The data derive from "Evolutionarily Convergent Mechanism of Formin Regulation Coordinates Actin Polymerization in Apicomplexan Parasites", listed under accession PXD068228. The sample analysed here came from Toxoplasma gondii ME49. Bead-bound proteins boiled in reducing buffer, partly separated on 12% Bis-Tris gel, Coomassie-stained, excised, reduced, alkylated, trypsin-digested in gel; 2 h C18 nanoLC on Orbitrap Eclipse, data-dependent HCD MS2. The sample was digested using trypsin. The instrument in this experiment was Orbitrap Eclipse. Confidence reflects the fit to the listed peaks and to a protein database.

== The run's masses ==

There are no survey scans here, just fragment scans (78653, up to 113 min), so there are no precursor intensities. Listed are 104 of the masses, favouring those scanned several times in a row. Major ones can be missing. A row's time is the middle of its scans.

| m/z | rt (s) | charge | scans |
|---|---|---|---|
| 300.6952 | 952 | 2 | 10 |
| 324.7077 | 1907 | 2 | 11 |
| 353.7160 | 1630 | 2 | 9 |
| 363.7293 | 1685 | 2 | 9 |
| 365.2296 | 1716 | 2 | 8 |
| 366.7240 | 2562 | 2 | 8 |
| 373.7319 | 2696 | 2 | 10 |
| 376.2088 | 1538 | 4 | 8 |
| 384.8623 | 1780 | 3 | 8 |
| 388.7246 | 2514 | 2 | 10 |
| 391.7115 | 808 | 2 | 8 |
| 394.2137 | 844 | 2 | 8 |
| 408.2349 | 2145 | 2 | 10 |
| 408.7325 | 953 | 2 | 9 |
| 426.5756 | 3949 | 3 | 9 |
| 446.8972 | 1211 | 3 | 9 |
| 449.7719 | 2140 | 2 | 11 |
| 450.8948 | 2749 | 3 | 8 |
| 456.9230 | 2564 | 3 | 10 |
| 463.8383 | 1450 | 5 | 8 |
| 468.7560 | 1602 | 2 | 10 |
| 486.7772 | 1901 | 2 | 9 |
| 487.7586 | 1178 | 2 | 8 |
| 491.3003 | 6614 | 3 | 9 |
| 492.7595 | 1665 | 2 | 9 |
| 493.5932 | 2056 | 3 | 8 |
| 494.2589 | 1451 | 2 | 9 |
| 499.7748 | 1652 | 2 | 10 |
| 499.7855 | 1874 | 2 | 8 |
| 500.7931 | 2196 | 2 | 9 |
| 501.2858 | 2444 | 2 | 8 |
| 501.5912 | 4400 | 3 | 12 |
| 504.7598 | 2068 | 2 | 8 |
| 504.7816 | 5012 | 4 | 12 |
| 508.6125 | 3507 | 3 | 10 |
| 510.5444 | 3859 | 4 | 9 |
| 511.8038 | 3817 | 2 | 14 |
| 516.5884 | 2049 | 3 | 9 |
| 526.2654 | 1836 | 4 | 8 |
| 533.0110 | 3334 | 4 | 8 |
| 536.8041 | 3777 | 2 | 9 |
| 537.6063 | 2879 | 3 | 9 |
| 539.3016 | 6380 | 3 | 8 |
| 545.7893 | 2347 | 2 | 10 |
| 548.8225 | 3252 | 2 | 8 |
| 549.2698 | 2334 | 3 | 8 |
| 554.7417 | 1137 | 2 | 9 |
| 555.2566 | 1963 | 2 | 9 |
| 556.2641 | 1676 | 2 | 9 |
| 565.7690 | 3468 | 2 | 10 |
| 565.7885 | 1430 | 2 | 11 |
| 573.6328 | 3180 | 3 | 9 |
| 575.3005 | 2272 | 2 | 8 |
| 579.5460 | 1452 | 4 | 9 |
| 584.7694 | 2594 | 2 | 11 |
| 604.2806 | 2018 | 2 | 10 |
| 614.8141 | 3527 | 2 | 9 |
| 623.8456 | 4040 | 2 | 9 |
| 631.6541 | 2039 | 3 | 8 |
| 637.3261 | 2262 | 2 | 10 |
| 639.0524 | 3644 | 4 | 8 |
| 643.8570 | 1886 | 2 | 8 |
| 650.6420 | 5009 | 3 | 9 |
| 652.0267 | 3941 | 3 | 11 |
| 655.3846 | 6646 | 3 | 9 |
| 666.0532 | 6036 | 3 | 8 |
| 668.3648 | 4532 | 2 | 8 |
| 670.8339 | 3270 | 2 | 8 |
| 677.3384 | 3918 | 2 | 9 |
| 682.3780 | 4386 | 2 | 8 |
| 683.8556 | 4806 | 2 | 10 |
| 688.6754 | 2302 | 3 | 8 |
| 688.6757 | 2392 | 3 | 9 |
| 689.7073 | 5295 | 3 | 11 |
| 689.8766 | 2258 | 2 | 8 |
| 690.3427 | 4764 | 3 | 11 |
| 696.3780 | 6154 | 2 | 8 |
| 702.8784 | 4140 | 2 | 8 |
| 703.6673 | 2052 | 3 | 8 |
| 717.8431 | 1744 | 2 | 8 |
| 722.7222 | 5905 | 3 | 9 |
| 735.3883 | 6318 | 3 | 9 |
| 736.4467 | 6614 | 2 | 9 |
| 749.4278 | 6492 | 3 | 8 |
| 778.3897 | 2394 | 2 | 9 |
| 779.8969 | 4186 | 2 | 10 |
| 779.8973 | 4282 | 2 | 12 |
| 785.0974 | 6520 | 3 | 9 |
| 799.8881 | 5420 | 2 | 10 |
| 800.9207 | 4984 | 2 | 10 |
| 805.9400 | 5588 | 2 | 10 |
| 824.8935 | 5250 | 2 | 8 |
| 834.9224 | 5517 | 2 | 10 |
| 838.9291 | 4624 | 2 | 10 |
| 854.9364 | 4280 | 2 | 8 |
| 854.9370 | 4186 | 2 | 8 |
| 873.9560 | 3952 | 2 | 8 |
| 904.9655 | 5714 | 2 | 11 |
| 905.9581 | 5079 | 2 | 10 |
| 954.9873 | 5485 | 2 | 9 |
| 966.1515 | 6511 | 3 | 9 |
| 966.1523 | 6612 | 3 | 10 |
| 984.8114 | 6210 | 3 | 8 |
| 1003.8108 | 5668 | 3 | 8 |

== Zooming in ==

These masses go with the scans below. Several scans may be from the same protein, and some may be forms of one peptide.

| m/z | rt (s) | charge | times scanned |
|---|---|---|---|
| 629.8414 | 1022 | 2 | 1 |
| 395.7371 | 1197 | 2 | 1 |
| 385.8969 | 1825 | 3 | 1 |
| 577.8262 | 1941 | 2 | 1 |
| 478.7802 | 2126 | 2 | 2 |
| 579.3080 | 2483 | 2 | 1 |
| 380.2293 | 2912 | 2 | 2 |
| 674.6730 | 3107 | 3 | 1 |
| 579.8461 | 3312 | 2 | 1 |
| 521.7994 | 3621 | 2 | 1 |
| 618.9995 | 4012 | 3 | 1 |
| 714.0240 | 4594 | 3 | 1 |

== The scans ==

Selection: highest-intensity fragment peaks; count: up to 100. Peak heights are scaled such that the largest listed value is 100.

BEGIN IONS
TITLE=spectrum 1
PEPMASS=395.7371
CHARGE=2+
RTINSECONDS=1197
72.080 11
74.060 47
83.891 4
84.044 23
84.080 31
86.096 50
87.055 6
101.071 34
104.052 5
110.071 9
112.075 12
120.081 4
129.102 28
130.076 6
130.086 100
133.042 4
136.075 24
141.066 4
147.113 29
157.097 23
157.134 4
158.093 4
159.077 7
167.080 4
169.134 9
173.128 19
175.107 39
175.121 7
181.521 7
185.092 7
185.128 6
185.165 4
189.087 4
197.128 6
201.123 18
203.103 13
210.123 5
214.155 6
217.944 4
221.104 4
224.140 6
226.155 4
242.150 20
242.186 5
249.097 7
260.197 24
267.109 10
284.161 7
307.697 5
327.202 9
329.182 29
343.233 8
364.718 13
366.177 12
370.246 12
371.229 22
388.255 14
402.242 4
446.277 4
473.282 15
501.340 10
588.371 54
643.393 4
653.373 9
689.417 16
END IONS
Fragment matches: y1-NH3 130.09 | y5 588.37 | imm L/I 86.10 | a1 74.06 | a2 175.11 | imm Q 101.07 | imm K-NH3 84.08 | y1 147.11 | internal SLQ 329.18 | y1-H2O 129.10 | y2 260.20 | imm Q-NH3 84.04 | y3-NH3 371.23 | internal LQ 242.15 | internal SL-CO 173.13 | internal SL 201.12 | y6 689.42 | y3 388.26 | b2 203.10 | y3-H2O 370.25 | y4 501.34 | b2-H2O 185.09 | internal LQ-CO 214.16 | y2-H2O 242.19 | internal TS 189.09
Proposed peptides:
* TTSLQLK (99%)
Protein: Pre-rRNA processing protein (TGME49_225125, S8GF05)

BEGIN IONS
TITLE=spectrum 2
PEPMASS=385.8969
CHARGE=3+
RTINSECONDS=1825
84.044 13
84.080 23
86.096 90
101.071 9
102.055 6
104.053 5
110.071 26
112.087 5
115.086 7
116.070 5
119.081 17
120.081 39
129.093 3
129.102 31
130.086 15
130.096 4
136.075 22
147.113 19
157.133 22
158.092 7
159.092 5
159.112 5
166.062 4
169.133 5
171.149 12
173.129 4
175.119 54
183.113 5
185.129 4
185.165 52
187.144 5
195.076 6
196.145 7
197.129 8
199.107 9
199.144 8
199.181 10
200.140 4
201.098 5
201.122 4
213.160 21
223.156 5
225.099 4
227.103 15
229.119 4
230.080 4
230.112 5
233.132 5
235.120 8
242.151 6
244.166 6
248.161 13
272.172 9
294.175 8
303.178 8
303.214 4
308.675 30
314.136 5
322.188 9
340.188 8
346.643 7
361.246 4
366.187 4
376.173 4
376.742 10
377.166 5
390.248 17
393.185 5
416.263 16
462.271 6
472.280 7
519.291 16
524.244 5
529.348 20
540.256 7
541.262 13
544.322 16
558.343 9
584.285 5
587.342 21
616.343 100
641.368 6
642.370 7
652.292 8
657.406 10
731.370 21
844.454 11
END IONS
Fragment matches: y5 616.34 | imm L/I 86.10 | y1 175.12 | a2 185.17 | y5++ 308.68 | imm K-NH3 84.08 | b2 213.16 | y6 731.37 | y3 390.25 | y4 519.29 | imm E-H2O 84.04 | y7 844.45 | y1-NH3 158.09 | imm E 102.06 | internal PES 314.14 | imm R-NH3 112.09 | y2 303.21 | y6++ 366.19
Proposed peptides:
* IVVLDPESKR (99%)
Protein: Pre-rRNA processing protein (TGME49_225125, S8GF05)

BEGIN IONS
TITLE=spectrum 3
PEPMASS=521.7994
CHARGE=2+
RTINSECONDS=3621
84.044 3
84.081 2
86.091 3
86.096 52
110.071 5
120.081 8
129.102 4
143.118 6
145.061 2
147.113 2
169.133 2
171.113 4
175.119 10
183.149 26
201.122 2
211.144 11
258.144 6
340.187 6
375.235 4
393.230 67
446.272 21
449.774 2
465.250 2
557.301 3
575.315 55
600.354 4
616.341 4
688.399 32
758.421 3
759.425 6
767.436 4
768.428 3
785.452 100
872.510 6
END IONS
Fragment matches: y7 785.45 | y7++ 393.23 | y5 575.32 | imm L/I 86.10 | y6 688.40 | internal LP-CO 183.15 | y4 446.27 | internal LP 211.14 | y1 175.12 | internal GL-CO 143.12 | internal PLE 340.19 | b3 258.14 | internal GL 171.11 | y3 375.24 | y7-H2O 767.44 | y5-H2O 557.30 | imm E-H2O 84.04 | y7-NH3 768.43 | internal SL 201.12 | y8++ 449.77 | b2 145.06
Proposed peptides:
* SGLPLEASLR (99%)
Protein: Pre-rRNA processing protein (TGME49_225125, S8GF05)

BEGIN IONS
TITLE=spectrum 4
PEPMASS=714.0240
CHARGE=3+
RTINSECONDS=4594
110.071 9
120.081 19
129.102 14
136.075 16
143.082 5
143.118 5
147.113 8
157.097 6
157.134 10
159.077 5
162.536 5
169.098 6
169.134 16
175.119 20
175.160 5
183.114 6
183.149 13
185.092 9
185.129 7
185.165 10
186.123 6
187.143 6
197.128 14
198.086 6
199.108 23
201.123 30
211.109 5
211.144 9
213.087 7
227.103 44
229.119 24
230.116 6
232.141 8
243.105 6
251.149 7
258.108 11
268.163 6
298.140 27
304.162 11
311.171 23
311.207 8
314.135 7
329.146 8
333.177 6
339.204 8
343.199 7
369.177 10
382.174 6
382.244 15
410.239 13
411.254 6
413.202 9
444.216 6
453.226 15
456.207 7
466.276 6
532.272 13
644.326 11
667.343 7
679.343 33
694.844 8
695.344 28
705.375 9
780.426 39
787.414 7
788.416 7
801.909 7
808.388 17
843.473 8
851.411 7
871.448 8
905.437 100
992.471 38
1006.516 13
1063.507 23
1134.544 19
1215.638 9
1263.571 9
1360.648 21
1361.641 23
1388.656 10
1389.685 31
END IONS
Fragment matches: y7 905.44 | b9 780.43 | y8 992.47 | y5 679.34 | internal PEA 298.14 | y9 1063.51 | y12 isotope 1361.64 | y12 1360.65 | y1 175.12 | y10 1134.54 | imm F 120.08 | y6 808.39 | y7++ 453.23 | y4 532.27 | b11 1006.52 | internal AGE 258.11 | y2 304.16 | internal PEAA 369.18 | a2 157.13 | internal AGPL 339.20 | internal AGEA 329.15 | b2 185.13 | internal SPE 314.14 | b8 667.34 | internal PEAAS 456.21 | y7-H2O++ 444.22 | internal AAS 230.12
Proposed peptides:
* LAGEAAGPLPEAASPEFVEER (99%)
Protein: Pre-rRNA processing protein (TGME49_225125, S8GF05)

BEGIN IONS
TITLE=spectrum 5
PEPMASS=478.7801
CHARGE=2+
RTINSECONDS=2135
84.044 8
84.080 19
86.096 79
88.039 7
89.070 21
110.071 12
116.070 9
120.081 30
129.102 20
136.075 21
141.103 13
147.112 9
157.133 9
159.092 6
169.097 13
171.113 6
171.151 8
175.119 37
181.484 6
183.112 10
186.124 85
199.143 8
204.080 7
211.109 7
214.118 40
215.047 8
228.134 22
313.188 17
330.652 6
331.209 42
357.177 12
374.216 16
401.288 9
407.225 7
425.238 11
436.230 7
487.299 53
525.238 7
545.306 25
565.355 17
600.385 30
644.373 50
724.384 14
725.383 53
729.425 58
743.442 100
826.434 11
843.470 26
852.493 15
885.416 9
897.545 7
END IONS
Fragment matches: imm L/I 86.10 | y6 729.43 | y4 487.30 | y1 175.12 | y5 600.39 | y7 843.47 | b2 228.13 | internal QLA 313.19 | b3 357.18 | y7-NH3 826.43 | imm E-H2O 84.04 | b2-NH3 211.11
Proposed peptides:
* LNELQLAR (98%)
Protein: Pre-rRNA processing protein (TGME49_225125, S8GF05)

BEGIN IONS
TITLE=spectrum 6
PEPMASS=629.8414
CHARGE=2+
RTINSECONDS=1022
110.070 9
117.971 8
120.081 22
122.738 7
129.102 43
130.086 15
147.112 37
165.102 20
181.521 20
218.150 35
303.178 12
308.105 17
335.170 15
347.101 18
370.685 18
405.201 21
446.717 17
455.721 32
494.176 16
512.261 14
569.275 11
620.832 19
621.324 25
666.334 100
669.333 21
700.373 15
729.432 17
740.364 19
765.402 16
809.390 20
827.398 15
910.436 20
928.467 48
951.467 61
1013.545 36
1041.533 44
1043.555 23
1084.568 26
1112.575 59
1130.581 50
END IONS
Fragment matches: b12 1112.58 | b11 1041.53 | y1-H2O 129.10 | y1 147.11 | y2 218.15 | b10-H2O++ 455.72 | y12-H2O 1084.57 | p-NH3++ 621.32 | b7 669.33 | b9-H2O++ 405.20 | b10-H2O 910.44 | b9-H2O 809.39 | b8 740.36 | p-H2O++ 620.83 | b8++ 370.69 | b7++ 335.17 | y1-NH3 130.09 | b9 827.40 | b11-H2O++ 512.26
Proposed peptides:
* RGPSAEAASTLAK (90%)
Protein: Pre-rRNA processing protein (TGME49_225125, S8GF05)
Likely interfering peptide: FC[Carbamidomethyl]GEVPHEQR (2+, m/z 629.79): y2 303.18 | b2 308.11 | y4 569.28 | y5 666.33 | y6 765.40 | y8 951.47

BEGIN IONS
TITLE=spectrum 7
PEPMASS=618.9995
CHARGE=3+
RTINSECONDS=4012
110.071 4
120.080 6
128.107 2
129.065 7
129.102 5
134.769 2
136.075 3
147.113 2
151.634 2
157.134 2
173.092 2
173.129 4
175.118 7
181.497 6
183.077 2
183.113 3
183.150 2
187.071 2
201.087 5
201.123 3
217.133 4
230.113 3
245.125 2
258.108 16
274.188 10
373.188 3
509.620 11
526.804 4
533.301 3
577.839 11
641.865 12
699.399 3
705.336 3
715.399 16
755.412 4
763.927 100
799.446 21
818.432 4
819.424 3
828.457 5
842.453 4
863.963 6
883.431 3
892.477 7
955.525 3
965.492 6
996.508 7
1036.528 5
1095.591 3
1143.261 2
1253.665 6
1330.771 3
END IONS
Fragment matches: y14++ 763.93 | y15++ 799.45 | y13++ 715.40 | b3 258.11 | y12++ 641.87 | y11++ 577.84 | y2 274.19 | y1 175.12 | b2 129.07 | y17++ 892.48 | imm F 120.08 | y16++ 863.96 | y8 828.46 | internal EA 201.09 | y14-NH3++ 755.41 | internal SI-CO 173.13 | internal SI-H2O 183.11 | internal PFQ 373.19 | internal SI 201.12 | y15+++ 533.30 | a3 230.11 | internal PFQGLR 699.40 | internal GE 187.07 | internal EA-CO 173.09 | internal EA-H2O 183.08
Proposed peptides:
* AGEAPFQGLRPGSIAEVR (99%)
Protein: Pre-rRNA processing protein (TGME49_225125, S8GF05)

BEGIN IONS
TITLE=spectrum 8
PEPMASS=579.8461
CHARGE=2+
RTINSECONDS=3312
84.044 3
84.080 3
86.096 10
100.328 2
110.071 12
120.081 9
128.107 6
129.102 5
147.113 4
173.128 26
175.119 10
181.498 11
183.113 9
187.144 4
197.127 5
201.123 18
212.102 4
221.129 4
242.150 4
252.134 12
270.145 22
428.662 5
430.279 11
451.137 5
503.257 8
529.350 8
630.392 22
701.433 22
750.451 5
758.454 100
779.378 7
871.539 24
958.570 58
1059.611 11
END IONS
Fragment matches: y8 758.45 | y10 958.57 | a2 173.13 | y9 871.54 | b3-H2O 270.15 | y7 701.43 | y6 630.39 | b2 201.12 | y4 430.28 | y11 1059.61 | imm L/I 86.10 | y1 175.12 | b2-H2O 183.11 | y5 529.35 | internal LGA 242.15
Proposed peptides:
* VTSLGATVALAR (99%)
Protein: Pre-rRNA processing protein (TGME49_225125, S8GF05)

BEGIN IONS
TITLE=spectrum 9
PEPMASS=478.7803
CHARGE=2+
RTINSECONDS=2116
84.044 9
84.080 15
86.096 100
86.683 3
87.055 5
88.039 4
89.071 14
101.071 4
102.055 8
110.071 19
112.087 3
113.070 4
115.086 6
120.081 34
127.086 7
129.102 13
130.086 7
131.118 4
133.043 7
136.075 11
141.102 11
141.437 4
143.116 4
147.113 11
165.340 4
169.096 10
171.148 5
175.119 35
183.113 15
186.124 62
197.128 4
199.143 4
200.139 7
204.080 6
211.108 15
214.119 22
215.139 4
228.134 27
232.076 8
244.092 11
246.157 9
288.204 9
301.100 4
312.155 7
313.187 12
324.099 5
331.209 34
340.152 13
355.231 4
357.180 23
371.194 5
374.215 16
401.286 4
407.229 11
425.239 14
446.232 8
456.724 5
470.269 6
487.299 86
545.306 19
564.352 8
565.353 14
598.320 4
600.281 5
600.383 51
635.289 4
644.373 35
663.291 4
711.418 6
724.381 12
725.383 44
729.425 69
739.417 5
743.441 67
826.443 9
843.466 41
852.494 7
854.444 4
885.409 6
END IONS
Same precursor as scan 5 and at about the same time. Shared peaks include that scan's b2, b3, y1, y4, y5, y6 and y7.
Fragment matches: imm L/I 86.10 | y4 487.30 | y6 729.43 | y5 600.38 | y7 843.47 | y1 175.12 | b2 228.13 | b3 357.18 | b2-NH3 211.11 | b3-NH3 340.15 | internal QLA 313.19 | internal NE 244.09 | y7-NH3 826.44 | y2 246.16 | imm E-H2O 84.04 | imm E 102.06 | a2 200.14 | internal ELQ 371.19 | imm N 87.06 | internal LQL 355.23 | b5 598.32 | imm Q 101.07 | imm R-NH3 112.09
Proposed peptides:
* LNELQLAR (99%)
Protein: Pre-rRNA processing protein (TGME49_225125, S8GF05)

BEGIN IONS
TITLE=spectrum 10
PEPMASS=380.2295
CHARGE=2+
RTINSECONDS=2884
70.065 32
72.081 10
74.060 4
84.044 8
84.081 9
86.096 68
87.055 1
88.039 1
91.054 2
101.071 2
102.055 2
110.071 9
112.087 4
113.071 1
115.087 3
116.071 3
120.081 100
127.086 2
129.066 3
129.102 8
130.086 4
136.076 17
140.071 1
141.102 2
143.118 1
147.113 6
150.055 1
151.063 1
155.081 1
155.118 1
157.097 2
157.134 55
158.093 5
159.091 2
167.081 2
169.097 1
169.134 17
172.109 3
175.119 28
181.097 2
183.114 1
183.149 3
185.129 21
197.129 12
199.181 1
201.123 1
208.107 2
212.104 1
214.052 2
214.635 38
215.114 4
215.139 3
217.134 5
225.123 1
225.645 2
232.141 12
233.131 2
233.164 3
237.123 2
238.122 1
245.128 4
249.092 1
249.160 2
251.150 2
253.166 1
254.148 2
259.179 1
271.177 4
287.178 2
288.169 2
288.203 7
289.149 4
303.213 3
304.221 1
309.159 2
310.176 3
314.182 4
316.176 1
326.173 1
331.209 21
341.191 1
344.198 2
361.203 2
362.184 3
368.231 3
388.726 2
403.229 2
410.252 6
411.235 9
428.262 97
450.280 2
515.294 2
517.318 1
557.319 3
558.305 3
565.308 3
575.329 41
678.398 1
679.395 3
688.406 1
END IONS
Fragment matches: imm F 120.08 | y4 428.26 | imm L/I 86.10 | a2 157.13 | y5 575.33 | y4++ 214.64 | imm P 70.07 | y1 175.12 | b2 185.13 | y3 331.21 | internal PV-CO 169.13 | y2 232.14 | internal PV 197.13 | imm V 72.08 | b4-H2O 411.24 | internal VG-CO 129.10 | y4-H2O 410.25 | internal FP-CO 217.13 | y1-NH3 158.09 | internal FP 245.13 | y2-NH3 215.11 | imm R-NH3 112.09 | y5-NH3 558.31 | y4++ isotope 215.14 | y5++ 288.17 | internal VG 157.10 | internal PVG 254.15 | internal FPV 344.20
Proposed peptides:
* ALFPVGR (99%)
Protein: Pre-rRNA processing protein (TGME49_225125, S8GF05)

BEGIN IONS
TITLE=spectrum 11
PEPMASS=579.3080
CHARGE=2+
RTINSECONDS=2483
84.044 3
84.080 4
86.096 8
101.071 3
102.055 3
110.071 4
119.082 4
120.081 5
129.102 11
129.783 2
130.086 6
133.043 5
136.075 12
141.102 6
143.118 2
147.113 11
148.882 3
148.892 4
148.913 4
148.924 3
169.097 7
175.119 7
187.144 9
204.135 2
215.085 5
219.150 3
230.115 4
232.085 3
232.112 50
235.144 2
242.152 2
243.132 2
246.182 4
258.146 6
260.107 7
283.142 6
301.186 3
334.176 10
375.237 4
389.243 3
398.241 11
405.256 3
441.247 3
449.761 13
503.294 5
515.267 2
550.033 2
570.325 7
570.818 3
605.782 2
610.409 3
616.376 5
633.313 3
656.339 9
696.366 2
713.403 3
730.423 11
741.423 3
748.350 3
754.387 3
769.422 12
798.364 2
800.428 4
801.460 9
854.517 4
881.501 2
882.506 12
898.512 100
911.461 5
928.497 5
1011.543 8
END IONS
Fragment matches: y8 898.51 | a2 232.11 | y8++ 449.76 | y6 730.42 | y7 801.46 | imm L/I 86.10 | internal PA 169.10 | b2 260.11 | y1 175.12 | internal PA-CO 141.10 | internal PAN 283.14 | a1 133.04 | y4 503.29 | y5 616.38 | y3 375.24 | imm Q 101.07 | y6-NH3 713.40 | imm Q-NH3 84.04 | y8-NH3++ 441.25 | internal LQ 242.15
Proposed peptides:
* C[Carbamidomethyl]VPANLQSIR (99%)
Protein: Pre-rRNA processing protein (TGME49_225125, S8GF05)

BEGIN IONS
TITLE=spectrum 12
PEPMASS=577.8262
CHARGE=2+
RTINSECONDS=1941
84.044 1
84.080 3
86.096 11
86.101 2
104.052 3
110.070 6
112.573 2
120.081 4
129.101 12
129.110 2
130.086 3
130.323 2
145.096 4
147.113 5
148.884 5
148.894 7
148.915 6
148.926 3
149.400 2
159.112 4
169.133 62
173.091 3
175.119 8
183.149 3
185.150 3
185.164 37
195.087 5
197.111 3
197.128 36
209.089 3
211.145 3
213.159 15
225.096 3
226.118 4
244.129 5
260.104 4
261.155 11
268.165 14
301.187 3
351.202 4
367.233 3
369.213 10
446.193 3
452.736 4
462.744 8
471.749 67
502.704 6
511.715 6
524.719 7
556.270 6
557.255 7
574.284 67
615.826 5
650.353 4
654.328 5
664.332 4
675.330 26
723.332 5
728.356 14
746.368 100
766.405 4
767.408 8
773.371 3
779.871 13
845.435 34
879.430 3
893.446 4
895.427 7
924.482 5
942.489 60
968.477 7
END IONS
Fragment matches: y7 746.37 | y5 574.28 | y9++ 471.75 | internal PV-CO 169.13 | y9 942.49 | a2 185.16 | internal PV 197.13 | y8 845.44 | y6 675.33 | b2 213.16 | internal PVA 268.17 | y7-H2O 728.36 | y1-H2O 129.10 | y2 261.16 | imm L/I 86.10 | internal PVAT 369.21 | y9-H2O++ 462.74 | y5-NH3 557.26 | y5-H2O 556.27 | y1 147.11 | y9-H2O 924.48 | y2-NH3 244.13 | internal AT-CO 145.10 | y1-NH3 130.09 | internal AT 173.09 | internal LP 211.15 | internal LP-CO 183.15 | imm K-NH3 84.08 | imm E-H2O 84.04
Proposed peptides:
* VLPVATPSENK (99%)
Protein: Pre-rRNA processing protein (TGME49_225125, S8GF05)

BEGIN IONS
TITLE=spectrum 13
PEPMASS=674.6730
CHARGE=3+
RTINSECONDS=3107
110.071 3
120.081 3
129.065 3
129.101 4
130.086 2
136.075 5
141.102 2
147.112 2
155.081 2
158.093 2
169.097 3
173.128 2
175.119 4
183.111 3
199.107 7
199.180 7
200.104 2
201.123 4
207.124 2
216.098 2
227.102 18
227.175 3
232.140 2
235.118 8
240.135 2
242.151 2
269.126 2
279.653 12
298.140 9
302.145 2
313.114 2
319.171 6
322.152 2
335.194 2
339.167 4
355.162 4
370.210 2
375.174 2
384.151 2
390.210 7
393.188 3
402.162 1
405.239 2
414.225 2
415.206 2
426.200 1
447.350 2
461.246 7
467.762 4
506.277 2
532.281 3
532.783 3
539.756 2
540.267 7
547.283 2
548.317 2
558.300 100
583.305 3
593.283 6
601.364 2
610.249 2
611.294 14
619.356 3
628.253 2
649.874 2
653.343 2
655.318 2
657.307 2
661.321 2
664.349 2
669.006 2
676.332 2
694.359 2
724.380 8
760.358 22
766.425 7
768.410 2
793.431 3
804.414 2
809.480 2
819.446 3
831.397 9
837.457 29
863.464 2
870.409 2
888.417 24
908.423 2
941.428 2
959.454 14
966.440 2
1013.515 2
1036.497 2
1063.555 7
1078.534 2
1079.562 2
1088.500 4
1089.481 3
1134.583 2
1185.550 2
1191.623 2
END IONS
Fragment matches: y6 558.30 | b8 837.46 | y10 888.42 | y8 760.36 | internal PE 227.10 | internal PHSAFA 611.29 | y11 959.45 | y6++ 279.65 | internal APE 298.14 | y9 831.40 | internal PH 235.12 | internal PE-CO 199.11 | y4 390.21 | y5 461.25 | b7 766.43 | b10 1063.56 | a2 199.18 | y13++ 593.28 | y3 319.17 | internal PEAG 355.16 | y1 175.12 | y12 1088.50 | b9++ 467.76 | internal PHSA 393.19 | b10++ isotope 532.78 | imm F 120.08 | internal AG 129.07 | b2 227.18 | b6 619.36 | internal AP 169.10 | b8-H2O 819.45 | imm H 110.07 | b10++ 532.28 | internal PAA 240.14 | internal AP-CO 141.10 | internal PHS 322.15 | b12 1191.62 | b5 548.32 | b11 1134.58 | y7-H2O 655.32 | y13 1185.55 | internal AGA 200.10 | y10-H2O 870.41 | y2 232.14 | internal PH-CO 207.12 | y1-NH3 158.09 | y3-NH3 302.15 | internal GAS 216.10 | internal PEAGA 426.20
Proposed peptides:
* LLPHSAFAPEAGASDPAASGR (99%)
Protein: Pre-rRNA processing protein (TGME49_225125, S8GF05)

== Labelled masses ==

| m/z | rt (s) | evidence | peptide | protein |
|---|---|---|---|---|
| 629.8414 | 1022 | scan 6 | RGPSAEAASTLAK | Pre-rRNA processing protein (S8GF05) |
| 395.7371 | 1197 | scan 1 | TTSLQLK | Pre-rRNA processing protein (S8GF05) |
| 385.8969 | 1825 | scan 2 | IVVLDPESKR | Pre-rRNA processing protein (S8GF05) |
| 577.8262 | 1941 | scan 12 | VLPVATPSENK | Pre-rRNA processing protein (S8GF05) |
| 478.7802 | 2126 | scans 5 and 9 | LNELQLAR | Pre-rRNA processing protein (S8GF05) |
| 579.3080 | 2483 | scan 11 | C[Carbamidomethyl]VPANLQSIR | Pre-rRNA processing protein (S8GF05) |
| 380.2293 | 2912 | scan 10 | ALFPVGR | Pre-rRNA processing protein (S8GF05) |
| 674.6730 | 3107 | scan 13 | LLPHSAFAPEAGASDPAASGR | Pre-rRNA processing protein (S8GF05) |
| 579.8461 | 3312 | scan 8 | VTSLGATVALAR | Pre-rRNA processing protein (S8GF05) |
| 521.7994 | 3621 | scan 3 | SGLPLEASLR | Pre-rRNA processing protein (S8GF05) |
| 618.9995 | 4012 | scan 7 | AGEAPFQGLRPGSIAEVR | Pre-rRNA processing protein (S8GF05) |
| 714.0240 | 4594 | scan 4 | LAGEAAGPLPEAASPEFVEER | Pre-rRNA processing protein (S8GF05) |

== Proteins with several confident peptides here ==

- Scans 1, 2, 3, 4, 5, 6, 7, 8, 9, 10, 11, 12 and 13: 12 peptides of Pre-rRNA processing protein (TGME49_225125, S8GF05). These scans cover residues 1706-1717, 1744-1761, 1868-1880, 1887-1907, 2114-2124, 2138-2147, 2212-2232, 2245-2251, 2258-2267, 2617-2624, 2798-2807 and 2813-2819 of its 2865 residues.